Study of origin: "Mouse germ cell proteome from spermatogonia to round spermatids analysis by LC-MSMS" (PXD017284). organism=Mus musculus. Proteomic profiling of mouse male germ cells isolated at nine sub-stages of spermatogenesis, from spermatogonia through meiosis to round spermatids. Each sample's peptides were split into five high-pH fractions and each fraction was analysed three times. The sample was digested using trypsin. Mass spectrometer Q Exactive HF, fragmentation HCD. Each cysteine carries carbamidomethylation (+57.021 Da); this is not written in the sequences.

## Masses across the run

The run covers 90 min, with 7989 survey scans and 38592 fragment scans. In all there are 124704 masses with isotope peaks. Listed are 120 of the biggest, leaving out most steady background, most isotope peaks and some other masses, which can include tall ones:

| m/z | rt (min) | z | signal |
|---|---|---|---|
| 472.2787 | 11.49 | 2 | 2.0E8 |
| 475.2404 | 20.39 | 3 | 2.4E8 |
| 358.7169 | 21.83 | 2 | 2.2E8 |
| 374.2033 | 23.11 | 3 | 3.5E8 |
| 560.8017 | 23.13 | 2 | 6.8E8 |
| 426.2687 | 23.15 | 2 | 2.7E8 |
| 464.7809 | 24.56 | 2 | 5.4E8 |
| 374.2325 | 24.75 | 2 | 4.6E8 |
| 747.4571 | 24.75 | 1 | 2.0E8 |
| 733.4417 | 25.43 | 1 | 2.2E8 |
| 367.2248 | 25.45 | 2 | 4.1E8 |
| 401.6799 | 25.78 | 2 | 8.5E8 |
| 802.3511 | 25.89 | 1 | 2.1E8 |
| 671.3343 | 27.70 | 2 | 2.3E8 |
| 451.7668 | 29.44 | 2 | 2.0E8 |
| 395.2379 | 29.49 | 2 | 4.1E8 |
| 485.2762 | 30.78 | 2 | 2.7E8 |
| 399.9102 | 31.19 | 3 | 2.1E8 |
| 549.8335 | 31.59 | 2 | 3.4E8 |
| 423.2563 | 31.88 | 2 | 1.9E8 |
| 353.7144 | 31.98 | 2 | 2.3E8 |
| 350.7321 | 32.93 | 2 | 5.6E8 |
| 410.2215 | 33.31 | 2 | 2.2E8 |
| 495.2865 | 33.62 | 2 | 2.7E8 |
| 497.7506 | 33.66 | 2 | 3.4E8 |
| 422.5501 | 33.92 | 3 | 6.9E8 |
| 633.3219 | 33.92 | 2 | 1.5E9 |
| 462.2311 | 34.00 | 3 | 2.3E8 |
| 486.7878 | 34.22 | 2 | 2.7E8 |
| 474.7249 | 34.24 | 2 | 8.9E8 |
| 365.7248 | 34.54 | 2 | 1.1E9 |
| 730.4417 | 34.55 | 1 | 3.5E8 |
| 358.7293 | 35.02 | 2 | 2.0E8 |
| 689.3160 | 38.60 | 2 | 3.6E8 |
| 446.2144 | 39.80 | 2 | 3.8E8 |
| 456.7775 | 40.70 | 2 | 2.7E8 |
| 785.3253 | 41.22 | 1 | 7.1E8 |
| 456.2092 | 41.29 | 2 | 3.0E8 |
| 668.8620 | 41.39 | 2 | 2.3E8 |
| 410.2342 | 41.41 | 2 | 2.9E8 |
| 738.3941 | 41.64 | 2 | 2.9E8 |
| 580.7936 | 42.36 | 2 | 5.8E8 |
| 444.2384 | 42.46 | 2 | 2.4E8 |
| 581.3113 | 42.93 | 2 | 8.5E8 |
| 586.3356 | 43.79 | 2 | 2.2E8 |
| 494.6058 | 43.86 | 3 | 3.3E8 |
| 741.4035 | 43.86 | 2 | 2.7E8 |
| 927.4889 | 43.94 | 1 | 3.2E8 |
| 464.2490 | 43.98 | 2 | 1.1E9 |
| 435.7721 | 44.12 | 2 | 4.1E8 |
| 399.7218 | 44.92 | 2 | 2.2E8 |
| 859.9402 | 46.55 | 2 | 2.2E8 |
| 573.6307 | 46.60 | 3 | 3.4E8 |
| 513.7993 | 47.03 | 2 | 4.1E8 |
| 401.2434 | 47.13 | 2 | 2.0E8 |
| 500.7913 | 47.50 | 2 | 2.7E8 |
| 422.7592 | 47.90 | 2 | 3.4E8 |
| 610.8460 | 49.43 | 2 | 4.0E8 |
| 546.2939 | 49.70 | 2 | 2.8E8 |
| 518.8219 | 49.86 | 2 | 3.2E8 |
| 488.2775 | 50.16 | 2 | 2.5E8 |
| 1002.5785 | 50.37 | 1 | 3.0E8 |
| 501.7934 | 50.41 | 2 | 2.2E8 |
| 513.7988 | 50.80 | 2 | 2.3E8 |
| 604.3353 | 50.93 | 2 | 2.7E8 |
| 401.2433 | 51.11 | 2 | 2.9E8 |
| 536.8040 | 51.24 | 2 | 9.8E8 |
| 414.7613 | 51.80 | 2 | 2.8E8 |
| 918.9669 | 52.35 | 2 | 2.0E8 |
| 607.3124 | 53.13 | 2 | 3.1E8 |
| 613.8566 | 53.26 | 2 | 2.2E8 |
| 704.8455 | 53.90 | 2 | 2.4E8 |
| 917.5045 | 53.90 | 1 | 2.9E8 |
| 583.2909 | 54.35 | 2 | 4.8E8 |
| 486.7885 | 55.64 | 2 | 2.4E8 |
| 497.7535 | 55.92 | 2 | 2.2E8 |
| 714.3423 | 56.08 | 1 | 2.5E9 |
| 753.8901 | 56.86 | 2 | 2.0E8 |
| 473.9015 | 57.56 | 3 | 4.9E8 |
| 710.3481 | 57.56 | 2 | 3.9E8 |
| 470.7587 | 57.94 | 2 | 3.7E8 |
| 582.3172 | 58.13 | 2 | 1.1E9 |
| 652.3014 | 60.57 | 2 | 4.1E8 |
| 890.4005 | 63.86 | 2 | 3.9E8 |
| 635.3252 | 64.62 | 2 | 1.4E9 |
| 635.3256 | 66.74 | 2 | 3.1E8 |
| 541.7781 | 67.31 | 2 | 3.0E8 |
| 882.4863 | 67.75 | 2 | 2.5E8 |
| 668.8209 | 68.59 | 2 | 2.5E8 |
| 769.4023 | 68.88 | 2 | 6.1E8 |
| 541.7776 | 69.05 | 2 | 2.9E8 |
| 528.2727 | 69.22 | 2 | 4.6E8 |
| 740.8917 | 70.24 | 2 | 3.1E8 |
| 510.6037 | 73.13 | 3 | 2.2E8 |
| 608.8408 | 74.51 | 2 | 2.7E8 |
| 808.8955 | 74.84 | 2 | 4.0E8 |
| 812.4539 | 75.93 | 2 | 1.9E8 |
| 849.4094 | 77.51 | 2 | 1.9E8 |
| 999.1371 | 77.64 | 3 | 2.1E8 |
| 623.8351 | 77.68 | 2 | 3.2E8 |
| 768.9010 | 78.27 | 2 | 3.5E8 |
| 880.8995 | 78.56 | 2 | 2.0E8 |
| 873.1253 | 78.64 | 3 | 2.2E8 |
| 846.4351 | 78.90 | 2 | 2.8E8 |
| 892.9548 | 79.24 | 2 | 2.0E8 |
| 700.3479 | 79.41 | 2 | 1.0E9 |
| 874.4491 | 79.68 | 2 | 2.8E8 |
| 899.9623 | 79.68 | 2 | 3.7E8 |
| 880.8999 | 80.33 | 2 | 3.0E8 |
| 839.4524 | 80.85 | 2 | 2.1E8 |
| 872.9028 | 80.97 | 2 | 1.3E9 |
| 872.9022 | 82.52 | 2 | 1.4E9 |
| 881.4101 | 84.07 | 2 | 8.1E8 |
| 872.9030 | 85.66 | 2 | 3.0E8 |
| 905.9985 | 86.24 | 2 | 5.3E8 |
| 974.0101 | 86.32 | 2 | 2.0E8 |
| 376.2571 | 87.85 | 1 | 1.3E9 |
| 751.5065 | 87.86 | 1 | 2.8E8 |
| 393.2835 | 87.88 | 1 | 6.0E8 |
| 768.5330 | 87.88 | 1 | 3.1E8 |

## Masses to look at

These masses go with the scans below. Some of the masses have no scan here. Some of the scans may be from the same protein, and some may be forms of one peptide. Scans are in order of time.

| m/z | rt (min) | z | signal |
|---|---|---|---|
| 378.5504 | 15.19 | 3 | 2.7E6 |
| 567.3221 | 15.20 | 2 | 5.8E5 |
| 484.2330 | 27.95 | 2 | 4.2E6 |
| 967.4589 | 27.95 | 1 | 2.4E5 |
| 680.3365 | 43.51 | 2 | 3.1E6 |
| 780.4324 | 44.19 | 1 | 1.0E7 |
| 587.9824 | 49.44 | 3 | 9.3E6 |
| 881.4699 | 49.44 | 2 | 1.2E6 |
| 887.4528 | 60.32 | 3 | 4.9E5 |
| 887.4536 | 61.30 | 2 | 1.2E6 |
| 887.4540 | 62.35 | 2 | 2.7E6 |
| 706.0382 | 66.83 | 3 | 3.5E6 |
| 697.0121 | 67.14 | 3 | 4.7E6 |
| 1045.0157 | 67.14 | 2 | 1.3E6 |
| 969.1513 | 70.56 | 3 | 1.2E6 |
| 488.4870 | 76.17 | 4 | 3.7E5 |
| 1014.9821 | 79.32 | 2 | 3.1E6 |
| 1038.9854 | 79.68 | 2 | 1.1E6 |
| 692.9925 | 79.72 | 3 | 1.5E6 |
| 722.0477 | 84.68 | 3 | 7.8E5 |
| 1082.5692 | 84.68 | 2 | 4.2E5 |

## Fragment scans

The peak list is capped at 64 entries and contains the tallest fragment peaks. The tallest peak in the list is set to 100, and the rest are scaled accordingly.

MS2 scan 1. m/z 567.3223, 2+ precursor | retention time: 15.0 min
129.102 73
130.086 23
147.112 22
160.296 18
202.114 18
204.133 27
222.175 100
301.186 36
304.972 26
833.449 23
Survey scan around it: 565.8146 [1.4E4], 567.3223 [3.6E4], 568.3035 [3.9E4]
Peptide: LSHRPLEPGK
Match probability: 90%
Protein: Chromodomain Y-like protein 2 (Cdyl2, Q9D5D8)
What each peak is:
129.102,y1-H2O
130.086,y1-NH3
147.112,y1
204.133,y2
301.186,y3
833.449,b7

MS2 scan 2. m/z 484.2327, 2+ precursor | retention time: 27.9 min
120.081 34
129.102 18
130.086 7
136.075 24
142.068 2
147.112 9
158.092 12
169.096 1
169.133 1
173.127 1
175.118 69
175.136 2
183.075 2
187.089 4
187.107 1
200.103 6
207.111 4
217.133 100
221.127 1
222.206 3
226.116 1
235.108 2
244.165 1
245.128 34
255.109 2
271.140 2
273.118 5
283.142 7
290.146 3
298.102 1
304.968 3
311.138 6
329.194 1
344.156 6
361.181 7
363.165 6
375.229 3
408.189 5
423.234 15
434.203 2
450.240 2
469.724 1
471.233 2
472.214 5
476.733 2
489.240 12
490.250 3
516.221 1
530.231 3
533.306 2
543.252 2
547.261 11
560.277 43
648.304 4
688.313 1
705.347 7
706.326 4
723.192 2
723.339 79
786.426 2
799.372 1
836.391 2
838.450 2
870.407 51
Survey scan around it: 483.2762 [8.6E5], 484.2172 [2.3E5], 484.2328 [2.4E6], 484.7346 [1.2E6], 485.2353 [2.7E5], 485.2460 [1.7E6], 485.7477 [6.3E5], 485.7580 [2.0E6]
Peptide: PFYAQADR
Match probability: 99%
Protein: Terminal uridylyltransferase 4 (Tut4, B2RX14)
What each peak is:
120.081,imm(F)
136.075,imm(Y)
158.092,y1-NH3
175.118,y1
200.103,int AQ
207.111,int YA-CO
217.133,a2
235.108,int YA
245.128,b2
271.140,int AQA
273.118,y2-NH3
283.142,int FY-CO
290.146,y2
311.138,int FY
344.156,y3-NH3
361.181,y3
363.165,int YAQ
408.189,b3
434.203,int YAQA
471.233,y4-H2O
472.214,y4-NH3
489.240,y4
543.252,y5-NH3
560.277,y5
723.339,y6
870.407,y7

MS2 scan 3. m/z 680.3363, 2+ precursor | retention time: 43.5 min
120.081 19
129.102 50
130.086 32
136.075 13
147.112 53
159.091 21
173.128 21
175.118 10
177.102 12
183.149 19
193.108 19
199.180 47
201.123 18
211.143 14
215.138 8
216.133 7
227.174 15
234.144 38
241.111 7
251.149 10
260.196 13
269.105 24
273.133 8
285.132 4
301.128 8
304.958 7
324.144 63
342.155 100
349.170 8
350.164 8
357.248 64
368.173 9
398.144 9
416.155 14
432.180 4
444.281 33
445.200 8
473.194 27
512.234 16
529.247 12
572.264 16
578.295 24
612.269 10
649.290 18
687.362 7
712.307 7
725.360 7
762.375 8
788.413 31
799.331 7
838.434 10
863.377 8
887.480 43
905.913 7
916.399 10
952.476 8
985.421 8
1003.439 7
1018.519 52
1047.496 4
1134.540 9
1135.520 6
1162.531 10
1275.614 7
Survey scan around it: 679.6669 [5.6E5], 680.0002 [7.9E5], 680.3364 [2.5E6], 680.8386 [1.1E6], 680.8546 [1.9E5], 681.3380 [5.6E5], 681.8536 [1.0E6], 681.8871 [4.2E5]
Peptide: GFHMVTNESPLK
Match probability: 99%
Protein: Ubiquitin-protein ligase E3A (Ube3a, O08759)
What each peak is:
120.081,imm(F)
129.102,y1-H2O
130.086,y1-NH3
147.112,y1
173.128,int VT-CO
177.102,a2
183.149,int PL-CO
201.123,int VT
211.143,int PL
241.111,int HM-CO
260.196,y2
269.105,int HM
285.132,int FH
324.144,b3-H2O
342.155,b3
357.248,y3
368.173,int HMV
444.281,y4
445.200,a4
473.194,b4
572.264,b5
578.295,y10^2
687.362,y6
788.413,y7
887.480,y8
916.399,b8
985.421,b9-H2O
1018.519,y9

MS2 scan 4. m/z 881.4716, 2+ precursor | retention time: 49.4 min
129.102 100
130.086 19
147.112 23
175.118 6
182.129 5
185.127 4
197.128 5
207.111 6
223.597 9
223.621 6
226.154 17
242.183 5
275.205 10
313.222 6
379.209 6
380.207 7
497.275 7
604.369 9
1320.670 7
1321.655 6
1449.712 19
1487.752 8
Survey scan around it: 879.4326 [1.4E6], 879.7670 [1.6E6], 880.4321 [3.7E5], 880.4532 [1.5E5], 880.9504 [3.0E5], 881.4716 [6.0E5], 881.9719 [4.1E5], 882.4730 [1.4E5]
Peptide: KAIESMEQQLSELKK
Match probability: 90%
Protein: Nucleoprotein TPR (Tpr, F6ZDS4)
What each peak is:
129.102,y1-H2O
130.086,y1-NH3
147.112,y1
182.129,b2-H2O
275.205,y2
313.222,b3
604.369,y5
1320.670,y11
1449.712,y12
1487.752,b13

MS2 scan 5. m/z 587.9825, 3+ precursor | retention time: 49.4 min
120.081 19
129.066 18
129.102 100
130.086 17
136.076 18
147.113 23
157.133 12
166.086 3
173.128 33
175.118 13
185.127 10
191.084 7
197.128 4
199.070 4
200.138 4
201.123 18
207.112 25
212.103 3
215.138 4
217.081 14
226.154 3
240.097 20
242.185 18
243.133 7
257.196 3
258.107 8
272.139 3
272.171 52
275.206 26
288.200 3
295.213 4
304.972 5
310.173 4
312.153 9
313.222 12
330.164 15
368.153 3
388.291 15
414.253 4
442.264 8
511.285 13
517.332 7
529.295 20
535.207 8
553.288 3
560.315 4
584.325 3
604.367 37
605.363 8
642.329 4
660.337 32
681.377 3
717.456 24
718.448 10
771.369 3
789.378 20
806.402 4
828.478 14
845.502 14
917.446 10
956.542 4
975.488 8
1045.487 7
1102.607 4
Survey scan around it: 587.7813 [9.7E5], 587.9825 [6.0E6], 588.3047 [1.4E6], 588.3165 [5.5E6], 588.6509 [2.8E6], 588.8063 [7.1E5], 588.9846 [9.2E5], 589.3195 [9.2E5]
The same neutral mass as scan 4, at another charge and at about the same time. Shared peaks include that scan's b3, y1, y2 and y5.
Peptide: KAIESMEQQLSELKK
Match probability: 99%
Protein: Nucleoprotein TPR (Tpr, F6ZDS4)
What each peak is:
129.102,y1-H2O
130.086,y1-NH3
147.113,y1
200.138,b2
257.196,y2-H2O
275.206,y2
295.213,b3-H2O
312.153,int IES-H2O
313.222,b3
330.164,int IES
388.291,y3
414.253,y7-H2O^2
442.264,b4
511.285,b5-H2O
517.332,y4
529.295,b5
604.367,y5
642.329,b6-H2O
660.337,b6
717.456,y6
771.369,b7-H2O
789.378,b7
828.478,y7-NH3
845.502,y7
917.446,b8
956.542,y8-NH3
1045.487,b9
1102.607,y9

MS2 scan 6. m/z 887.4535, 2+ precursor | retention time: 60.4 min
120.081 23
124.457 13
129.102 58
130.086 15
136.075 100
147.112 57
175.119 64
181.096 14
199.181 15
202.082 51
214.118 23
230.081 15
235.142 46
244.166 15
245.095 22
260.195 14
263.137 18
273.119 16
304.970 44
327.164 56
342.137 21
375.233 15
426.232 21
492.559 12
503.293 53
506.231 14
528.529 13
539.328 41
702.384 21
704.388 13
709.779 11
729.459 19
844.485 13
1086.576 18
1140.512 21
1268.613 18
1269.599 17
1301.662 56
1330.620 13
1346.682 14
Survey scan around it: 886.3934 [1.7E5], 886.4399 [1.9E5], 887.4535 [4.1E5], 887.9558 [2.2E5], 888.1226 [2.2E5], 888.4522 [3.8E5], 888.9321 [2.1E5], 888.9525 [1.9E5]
Peptide: SNASLTNNQN(+0.98)LIQSLR
Match probability: 98%
Protein: Nucleoprotein TPR (Tpr, F6ZDS4)
What each peak is:
175.119,y1
202.082,b2
273.119,b3
342.137,b4-H2O
375.233,y3
503.293,y4
729.459,y6
844.485,y7
1086.576,y9
1140.512,b11-H2O
1301.662,y11

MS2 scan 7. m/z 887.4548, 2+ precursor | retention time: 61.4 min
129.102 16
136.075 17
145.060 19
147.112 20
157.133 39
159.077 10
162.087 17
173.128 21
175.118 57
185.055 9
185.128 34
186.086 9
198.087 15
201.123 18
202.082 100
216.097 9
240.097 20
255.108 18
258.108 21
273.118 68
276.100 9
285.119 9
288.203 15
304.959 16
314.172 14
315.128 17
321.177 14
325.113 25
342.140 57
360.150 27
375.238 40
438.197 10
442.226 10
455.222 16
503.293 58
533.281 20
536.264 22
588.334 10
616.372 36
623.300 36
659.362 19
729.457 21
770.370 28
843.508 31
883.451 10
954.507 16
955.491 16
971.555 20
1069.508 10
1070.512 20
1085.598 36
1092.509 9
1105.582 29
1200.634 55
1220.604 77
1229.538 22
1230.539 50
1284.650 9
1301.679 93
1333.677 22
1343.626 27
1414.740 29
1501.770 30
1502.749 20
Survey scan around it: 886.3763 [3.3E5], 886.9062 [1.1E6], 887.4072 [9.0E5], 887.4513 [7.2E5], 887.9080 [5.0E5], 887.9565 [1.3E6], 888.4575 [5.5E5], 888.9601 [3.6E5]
The same precursor as scan 6. A modification may sit on another residue here, which would move the fragments between the two sites. Recurring here: scan 6's b2, b3, y1, y3, y4, y6 and y11.
Peptide: SNASLTN(+0.98)NQNLIQSLR
Match probability: 95%
Protein: Nucleoprotein TPR (Tpr, F6ZDS4)
What each peak is:
159.077,int AS
173.128,int SL-CO
175.118,y1
185.055,b2-NH3
186.086,int NA
198.087,int QS-H2O
201.123,int SL
202.082,b2
216.097,int QS
255.108,b3-H2O
273.118,b3
288.203,y2
342.140,b4-H2O
360.150,b4
375.238,y3
455.222,b5-H2O
503.293,y4
616.372,y5
729.457,y6
843.508,y7
971.555,y8
1085.598,y9
1200.634,y10
1284.650,y11-NH3
1301.679,y11
1414.740,y12
1501.770,y13

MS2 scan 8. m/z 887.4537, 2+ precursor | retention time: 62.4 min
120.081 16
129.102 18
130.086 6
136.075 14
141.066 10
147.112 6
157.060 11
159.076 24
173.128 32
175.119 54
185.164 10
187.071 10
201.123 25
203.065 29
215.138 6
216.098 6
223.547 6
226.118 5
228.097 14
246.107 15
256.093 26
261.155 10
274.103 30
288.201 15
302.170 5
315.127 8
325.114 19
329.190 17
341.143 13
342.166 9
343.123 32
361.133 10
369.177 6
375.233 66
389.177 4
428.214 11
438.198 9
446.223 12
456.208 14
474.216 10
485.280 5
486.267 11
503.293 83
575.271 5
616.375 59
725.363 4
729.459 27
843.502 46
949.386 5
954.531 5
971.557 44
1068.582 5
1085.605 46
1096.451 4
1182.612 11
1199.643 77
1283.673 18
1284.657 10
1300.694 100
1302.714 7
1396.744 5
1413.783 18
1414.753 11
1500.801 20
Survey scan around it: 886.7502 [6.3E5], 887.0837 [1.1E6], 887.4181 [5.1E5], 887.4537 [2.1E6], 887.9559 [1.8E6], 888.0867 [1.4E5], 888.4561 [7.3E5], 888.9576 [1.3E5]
The same precursor as scan 6, but 2 min later. A modification may sit on another residue here, which would move the fragments between the two sites. The peaks in common include scan 6's y1, y3, y4 and y6.
Peptide: SN(+0.98)ASLTNNQNLIQSLR
Match probability: 98%
Protein: Nucleoprotein TPR (Tpr, F6ZDS4)
What each peak is:
141.066,int AS-H2O
159.076,int AS
173.128,int SL-CO
175.119,y1
187.071,int N(+0.98)A
201.123,int SL
203.065,b2
215.138,int LT
216.098,int TN
246.107,a3
256.093,b3-H2O
274.103,b3
288.201,y2
302.170,int SLT
343.123,b4-H2O
361.133,b4
375.233,y3
446.223,a5
456.208,b5-H2O
474.216,b5
485.280,y4-H2O
486.267,y4-NH3
503.293,y4
575.271,b6
616.375,y5
729.459,y6
843.502,y7
954.531,y8-NH3
971.557,y8
1068.582,y9-NH3
1085.605,y9
1182.612,y10-NH3
1199.643,y10
1283.673,y11-NH3
1300.694,y11
1396.744,y12-NH3
1413.783,y12
1500.801,y13

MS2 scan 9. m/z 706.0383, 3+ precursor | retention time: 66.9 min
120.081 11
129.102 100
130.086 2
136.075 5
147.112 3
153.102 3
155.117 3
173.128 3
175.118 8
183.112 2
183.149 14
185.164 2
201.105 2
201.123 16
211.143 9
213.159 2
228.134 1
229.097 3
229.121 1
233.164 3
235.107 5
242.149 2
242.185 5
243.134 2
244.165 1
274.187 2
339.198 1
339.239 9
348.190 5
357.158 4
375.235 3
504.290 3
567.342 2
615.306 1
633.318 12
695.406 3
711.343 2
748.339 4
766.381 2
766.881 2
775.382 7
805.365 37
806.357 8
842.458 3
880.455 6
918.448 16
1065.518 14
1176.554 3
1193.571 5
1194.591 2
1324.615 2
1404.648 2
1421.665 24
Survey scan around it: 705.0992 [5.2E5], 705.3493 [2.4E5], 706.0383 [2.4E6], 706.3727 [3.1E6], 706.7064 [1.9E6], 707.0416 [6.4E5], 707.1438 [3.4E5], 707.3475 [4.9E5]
Peptide: N(+0.98)LKPIKPMQFLGDEETVR
Match probability: 80%
Other contenders: another sequence or form (confidence 20%)
Protein: Phosphoglycerate mutase 1 (Pgam1, Q9DBJ1), if the peptide is right
What each peak is:
120.081,imm(F)
175.118,y1
183.149,int PI-CO
201.123,a2
211.143,int PI
229.121,b2
242.185,int LK
274.187,y2
339.198,b3-H2O
339.239,int LKP
357.158,int PMQ
375.235,y3
567.342,b5
615.306,y5-H2O
633.318,y5
711.343,y12^2
748.339,y6
766.381,y13-H2O^2
766.881,y13-NH3^2
775.382,y13^2
805.365,y7
880.455,y15^2
918.448,y8
1065.518,y9
1176.554,y10-NH3
1193.571,y10
1324.615,y11
1404.648,y12-NH3
1421.665,y12

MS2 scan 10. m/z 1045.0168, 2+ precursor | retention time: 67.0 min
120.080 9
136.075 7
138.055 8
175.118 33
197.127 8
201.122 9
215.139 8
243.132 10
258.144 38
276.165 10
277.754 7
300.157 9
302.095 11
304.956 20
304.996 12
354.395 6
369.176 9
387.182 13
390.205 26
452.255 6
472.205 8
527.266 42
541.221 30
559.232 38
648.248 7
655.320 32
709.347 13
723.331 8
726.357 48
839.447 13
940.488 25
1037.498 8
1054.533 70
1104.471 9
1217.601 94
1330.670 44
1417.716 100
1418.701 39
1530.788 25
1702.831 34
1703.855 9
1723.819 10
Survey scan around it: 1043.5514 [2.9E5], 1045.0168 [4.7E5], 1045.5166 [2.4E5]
Peptide: SGLEGDISLYNTLAQHNTR
Match probability: 99%
Protein: Terminal uridylyltransferase 4 (Tut4, B2RX14)
What each peak is:
136.075,imm(Y)
175.118,y1
197.127,int TL-H2O
201.122,int IS
215.139,int TL
243.132,int LE
258.144,b3
276.165,y2
302.095,int EGD
369.176,b4-H2O
387.182,b4
390.205,y3
527.266,y4
541.221,b6-H2O
559.232,b6
655.320,y5
709.347,y6-NH3
726.357,y6
839.447,y7
940.488,y8
1037.498,y9-NH3
1054.533,y9
1217.601,y10
1330.670,y11
1417.716,y12
1530.788,y13
1702.831,y15

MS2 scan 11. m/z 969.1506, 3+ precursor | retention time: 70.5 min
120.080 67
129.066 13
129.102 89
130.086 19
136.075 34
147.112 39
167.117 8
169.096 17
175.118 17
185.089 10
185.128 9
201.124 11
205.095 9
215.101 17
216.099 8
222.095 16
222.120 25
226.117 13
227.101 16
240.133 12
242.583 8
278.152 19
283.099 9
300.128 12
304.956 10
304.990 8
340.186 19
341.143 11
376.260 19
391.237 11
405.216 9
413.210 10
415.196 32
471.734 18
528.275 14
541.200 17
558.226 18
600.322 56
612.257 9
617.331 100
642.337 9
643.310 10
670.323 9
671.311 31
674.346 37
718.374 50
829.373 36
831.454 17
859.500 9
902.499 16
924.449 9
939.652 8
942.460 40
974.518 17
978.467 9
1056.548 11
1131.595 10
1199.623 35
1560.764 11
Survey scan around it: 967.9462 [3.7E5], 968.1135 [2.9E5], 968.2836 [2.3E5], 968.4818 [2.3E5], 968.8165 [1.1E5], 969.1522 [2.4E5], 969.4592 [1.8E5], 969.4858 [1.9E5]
Peptide: KEEGFTHILLSSQTSDNNALTPEIMK as its M+2 isotope
Match probability: 90%
Protein: Chromodomain Y-like protein 2 (Cdyl2, Q9D5D8)
What each peak is:
120.080,imm(F)
129.102,y1-H2O
130.086,y1-NH3
147.112,y1
185.089,b3-H2O^2
185.128,int AL
201.124,int LS
205.095,int GF
216.099,int SQ
227.101,int PE
240.133,b2-H2O
278.152,y2
300.128,int NNA
340.186,int PEI
391.237,y3
413.210,int NNAL
415.196,b7^2
471.734,b8^2
528.275,b9^2
617.331,y5
718.374,y6
829.373,b7
831.454,y7
902.499,y8
924.449,b8-H2O
942.460,b8

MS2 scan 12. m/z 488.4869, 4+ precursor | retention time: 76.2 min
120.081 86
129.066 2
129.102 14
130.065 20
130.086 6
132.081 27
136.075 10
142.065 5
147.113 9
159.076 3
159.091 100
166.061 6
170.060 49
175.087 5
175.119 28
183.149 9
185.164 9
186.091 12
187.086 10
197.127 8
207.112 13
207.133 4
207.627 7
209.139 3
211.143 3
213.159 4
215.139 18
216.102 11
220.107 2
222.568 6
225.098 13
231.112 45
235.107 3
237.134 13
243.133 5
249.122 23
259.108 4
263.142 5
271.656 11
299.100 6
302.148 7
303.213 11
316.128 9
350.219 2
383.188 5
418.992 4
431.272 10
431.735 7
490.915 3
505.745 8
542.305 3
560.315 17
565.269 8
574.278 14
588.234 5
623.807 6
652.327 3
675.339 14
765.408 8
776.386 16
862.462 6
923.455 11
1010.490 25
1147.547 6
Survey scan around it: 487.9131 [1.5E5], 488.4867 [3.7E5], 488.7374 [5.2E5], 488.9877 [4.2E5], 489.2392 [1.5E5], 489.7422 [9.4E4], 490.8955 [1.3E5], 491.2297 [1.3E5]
Peptide: EFWEIVHSFTDEQKR
Match probability: 99%
Protein: Ubiquitin-protein ligase E3A (Ube3a, O08759)
What each peak is:
120.081,imm(F)
159.091,imm(W)
175.119,y1
185.164,int IV-CO
207.112,int SF-CO
207.627,y3-NH3^2
209.139,int VH-CO
213.159,int IV
215.139,int EI-CO
225.098,int HS
235.107,int SF
237.134,int VH
243.133,int EI
249.122,a2
259.108,b2-H2O
271.656,y4-H2O^2
303.213,y2
316.128,int WE
350.219,int IVH
383.188,y9^3
431.272,y3
505.745,y8^2
542.305,y4-H2O
560.315,y4
565.269,y9-H2O^2
574.278,y9^2
623.807,y10^2
675.339,y5
776.386,y6
923.455,y7
1010.490,y8
1147.547,y9

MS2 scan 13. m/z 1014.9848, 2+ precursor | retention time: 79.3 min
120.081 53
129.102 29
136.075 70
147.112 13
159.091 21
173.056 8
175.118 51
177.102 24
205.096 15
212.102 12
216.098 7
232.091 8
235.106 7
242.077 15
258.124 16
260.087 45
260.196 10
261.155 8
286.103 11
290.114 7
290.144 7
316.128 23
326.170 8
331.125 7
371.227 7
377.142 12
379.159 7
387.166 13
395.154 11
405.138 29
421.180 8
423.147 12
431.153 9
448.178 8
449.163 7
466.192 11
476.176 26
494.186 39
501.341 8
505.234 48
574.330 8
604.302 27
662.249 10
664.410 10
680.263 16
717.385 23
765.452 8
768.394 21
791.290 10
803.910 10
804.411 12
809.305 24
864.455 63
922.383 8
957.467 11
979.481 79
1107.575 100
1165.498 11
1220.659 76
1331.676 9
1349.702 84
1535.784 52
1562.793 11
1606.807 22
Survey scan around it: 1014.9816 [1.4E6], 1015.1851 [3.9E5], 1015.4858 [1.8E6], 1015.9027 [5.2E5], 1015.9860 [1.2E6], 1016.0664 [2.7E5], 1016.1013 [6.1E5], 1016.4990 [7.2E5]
Peptide: DGSYAWEIKDFLVSQDR
Match probability: 99%
Protein: LRP chaperone MESD (Mesd, Q9ERE7)
What each peak is:
120.081,imm(F)
136.075,imm(Y)
159.091,imm(W)
173.056,b2
175.118,y1
216.098,int SQ
232.091,a3
235.106,int YA
242.077,b3-H2O
258.124,int AW
260.087,b3
290.144,y2
316.128,int WE
331.125,int SQD
371.227,int EIK
379.159,int GSYA
387.166,int AWE
395.154,a4
405.138,b4-H2O
423.147,b4
466.192,a5
476.176,b5-H2O
494.186,b5
505.234,y4
604.302,y5
662.249,b6-H2O
680.263,b6
717.385,y6
768.394,y12^2
791.290,b7-H2O
803.910,y13^2
804.411,y13^2 13C
809.305,b7
864.455,y7
922.383,b8
957.467,y16^2
979.481,y8
1107.575,y9
1165.498,b10
1220.659,y10
1331.676,y11-H2O
1349.702,y11
1535.784,y12
1606.807,y13

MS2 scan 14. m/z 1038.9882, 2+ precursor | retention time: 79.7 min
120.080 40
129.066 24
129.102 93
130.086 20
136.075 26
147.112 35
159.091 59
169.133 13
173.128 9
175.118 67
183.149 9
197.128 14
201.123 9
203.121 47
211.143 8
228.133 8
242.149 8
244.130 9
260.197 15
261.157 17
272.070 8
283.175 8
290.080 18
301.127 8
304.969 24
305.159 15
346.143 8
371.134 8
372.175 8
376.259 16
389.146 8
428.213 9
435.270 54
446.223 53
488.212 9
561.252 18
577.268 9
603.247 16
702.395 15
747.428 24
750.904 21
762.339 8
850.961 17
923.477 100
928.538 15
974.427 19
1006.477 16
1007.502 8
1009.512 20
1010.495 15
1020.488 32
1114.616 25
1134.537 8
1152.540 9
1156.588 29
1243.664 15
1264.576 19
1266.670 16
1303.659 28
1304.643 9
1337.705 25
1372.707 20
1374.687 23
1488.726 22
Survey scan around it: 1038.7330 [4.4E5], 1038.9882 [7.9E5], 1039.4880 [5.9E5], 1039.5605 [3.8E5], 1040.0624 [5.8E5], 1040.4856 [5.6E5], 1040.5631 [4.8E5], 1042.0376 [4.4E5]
Peptide: MVDGWNAFFFDKTEELK
Match probability: 99%
Protein: Terminal uridylyltransferase 4 (Tut4, B2RX14)
What each peak is:
120.080,imm(F)
129.102,y1-H2O
130.086,y1-NH3
147.112,y1
159.091,imm(W)
203.121,a2
260.197,y2
346.143,b3
372.175,int EEL
747.428,y6
1009.512,y8
1156.588,y9
1303.659,y10
1374.687,y11
1488.726,y12

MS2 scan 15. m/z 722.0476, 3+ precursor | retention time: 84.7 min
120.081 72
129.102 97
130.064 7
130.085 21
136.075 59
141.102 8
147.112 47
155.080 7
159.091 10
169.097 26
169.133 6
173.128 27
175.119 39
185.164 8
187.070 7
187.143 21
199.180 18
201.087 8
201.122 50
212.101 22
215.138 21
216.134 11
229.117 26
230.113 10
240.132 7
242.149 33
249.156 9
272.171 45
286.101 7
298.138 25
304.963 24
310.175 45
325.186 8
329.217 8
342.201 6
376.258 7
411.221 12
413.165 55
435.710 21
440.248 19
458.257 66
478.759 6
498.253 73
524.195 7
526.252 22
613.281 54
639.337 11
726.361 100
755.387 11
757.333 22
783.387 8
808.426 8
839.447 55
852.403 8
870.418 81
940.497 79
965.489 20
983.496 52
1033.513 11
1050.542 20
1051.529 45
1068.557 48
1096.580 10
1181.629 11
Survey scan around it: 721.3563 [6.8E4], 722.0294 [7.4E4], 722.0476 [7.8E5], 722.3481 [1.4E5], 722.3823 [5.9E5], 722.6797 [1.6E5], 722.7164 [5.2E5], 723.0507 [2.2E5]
Peptide: LSKEPAEDILQTLLDSTYK
Match probability: 99%
Protein: Lanosterol 14-alpha demethylase (Cyp51a1, Q8K0C4)
What each peak is:
129.102,y1-H2O
130.085,y1-NH3
136.075,imm(Y)
141.102,int PA-CO
147.112,y1
169.097,int PA
173.128,a2
187.143,int TL-CO
201.087,int AE
201.122,b2
212.101,int QT-H2O
215.138,int TL
216.134,int SK
229.117,int DI
230.113,int QT
242.149,int LQ
298.138,y5-H2O^2
310.175,y2
329.217,b3
342.201,int DIL
411.221,y3
413.165,int PAED
435.710,b8^2
440.248,b4-H2O
458.257,b4
498.253,y4
613.281,y5
726.361,y6
755.387,b7
839.447,y7
852.403,b8-H2O
870.418,b8
940.497,y8
965.489,b9-H2O
983.496,b9
1050.542,y9-H2O
1051.529,y9-NH3
1068.557,y9
1096.580,b10
1181.629,y10

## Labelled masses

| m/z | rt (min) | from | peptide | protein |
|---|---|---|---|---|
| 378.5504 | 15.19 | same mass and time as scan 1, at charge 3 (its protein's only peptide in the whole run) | LSHRPLEPGK | Cdyl2 (rests on one peptide) |
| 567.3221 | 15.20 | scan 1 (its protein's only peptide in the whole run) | LSHRPLEPGK | Cdyl2 (rests on one peptide) |
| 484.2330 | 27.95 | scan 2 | PFYAQADR | Tut4 |
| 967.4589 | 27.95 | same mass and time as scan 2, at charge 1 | PFYAQADR | Tut4 |
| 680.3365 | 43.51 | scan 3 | GFHMVTNESPLK | Ube3a |
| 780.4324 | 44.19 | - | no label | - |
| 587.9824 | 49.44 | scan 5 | KAIESMEQQLSELKK | Tpr |
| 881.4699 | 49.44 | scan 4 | KAIESMEQQLSELKK | Tpr |
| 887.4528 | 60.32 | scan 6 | SNASLTNNQN(+0.98)LIQSLR | Tpr |
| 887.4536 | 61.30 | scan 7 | SNASLTN(+0.98)NQNLIQSLR | Tpr |
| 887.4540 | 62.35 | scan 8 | SN(+0.98)ASLTNNQNLIQSLR | Tpr |
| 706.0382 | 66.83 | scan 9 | N(+0.98)LKPIKPMQFLGDEETVR (uncertain) | Pgam1, if the peptide is right |
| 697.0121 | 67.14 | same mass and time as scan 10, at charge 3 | SGLEGDISLYNTLAQHNTR | Tut4 |
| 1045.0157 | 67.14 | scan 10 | SGLEGDISLYNTLAQHNTR | Tut4 |
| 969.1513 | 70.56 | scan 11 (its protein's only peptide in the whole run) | KEEGFTHILLSSQTSDNNALTPEIMK as its M+2 isotope | Cdyl2 (rests on one peptide) |
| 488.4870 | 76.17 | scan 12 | EFWEIVHSFTDEQKR | Ube3a |
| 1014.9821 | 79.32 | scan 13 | DGSYAWEIKDFLVSQDR | Mesd |
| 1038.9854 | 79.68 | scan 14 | MVDGWNAFFFDKTEELK | Tut4 |
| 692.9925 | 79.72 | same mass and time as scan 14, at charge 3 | MVDGWNAFFFDKTEELK | Tut4 |
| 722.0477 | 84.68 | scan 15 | LSKEPAEDILQTLLDSTYK | Cyp51a1 |
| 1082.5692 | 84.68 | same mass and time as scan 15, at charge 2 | LSKEPAEDILQTLLDSTYK | Cyp51a1 |

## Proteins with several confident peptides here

- Scans 1 and 11: 2 peptides of Chromodomain Y-like protein 2 (Cdyl2, Q9D5D8). These scans cover residues 89-98 and 253-278 of its 503 residues.
- Scans 2, 10 and 14: 3 peptides of Terminal uridylyltransferase 4 (Tut4, B2RX14). These scans cover residues 1082-1100, 1173-1189 and 1617-1624 of its 1644 residues.
- Scans 3 and 12: 2 peptides of Ubiquitin-protein ligase E3A (Ube3a, O08759). These scans cover residues 731-742 and 784-798 of its 870 residues.
- Scans 4, 5, 6, 7 and 8: 2 peptides of Nucleoprotein TPR (Tpr, F6ZDS4). These scans cover residues 1098-1112 and 1459-1474 of its 2431 residues.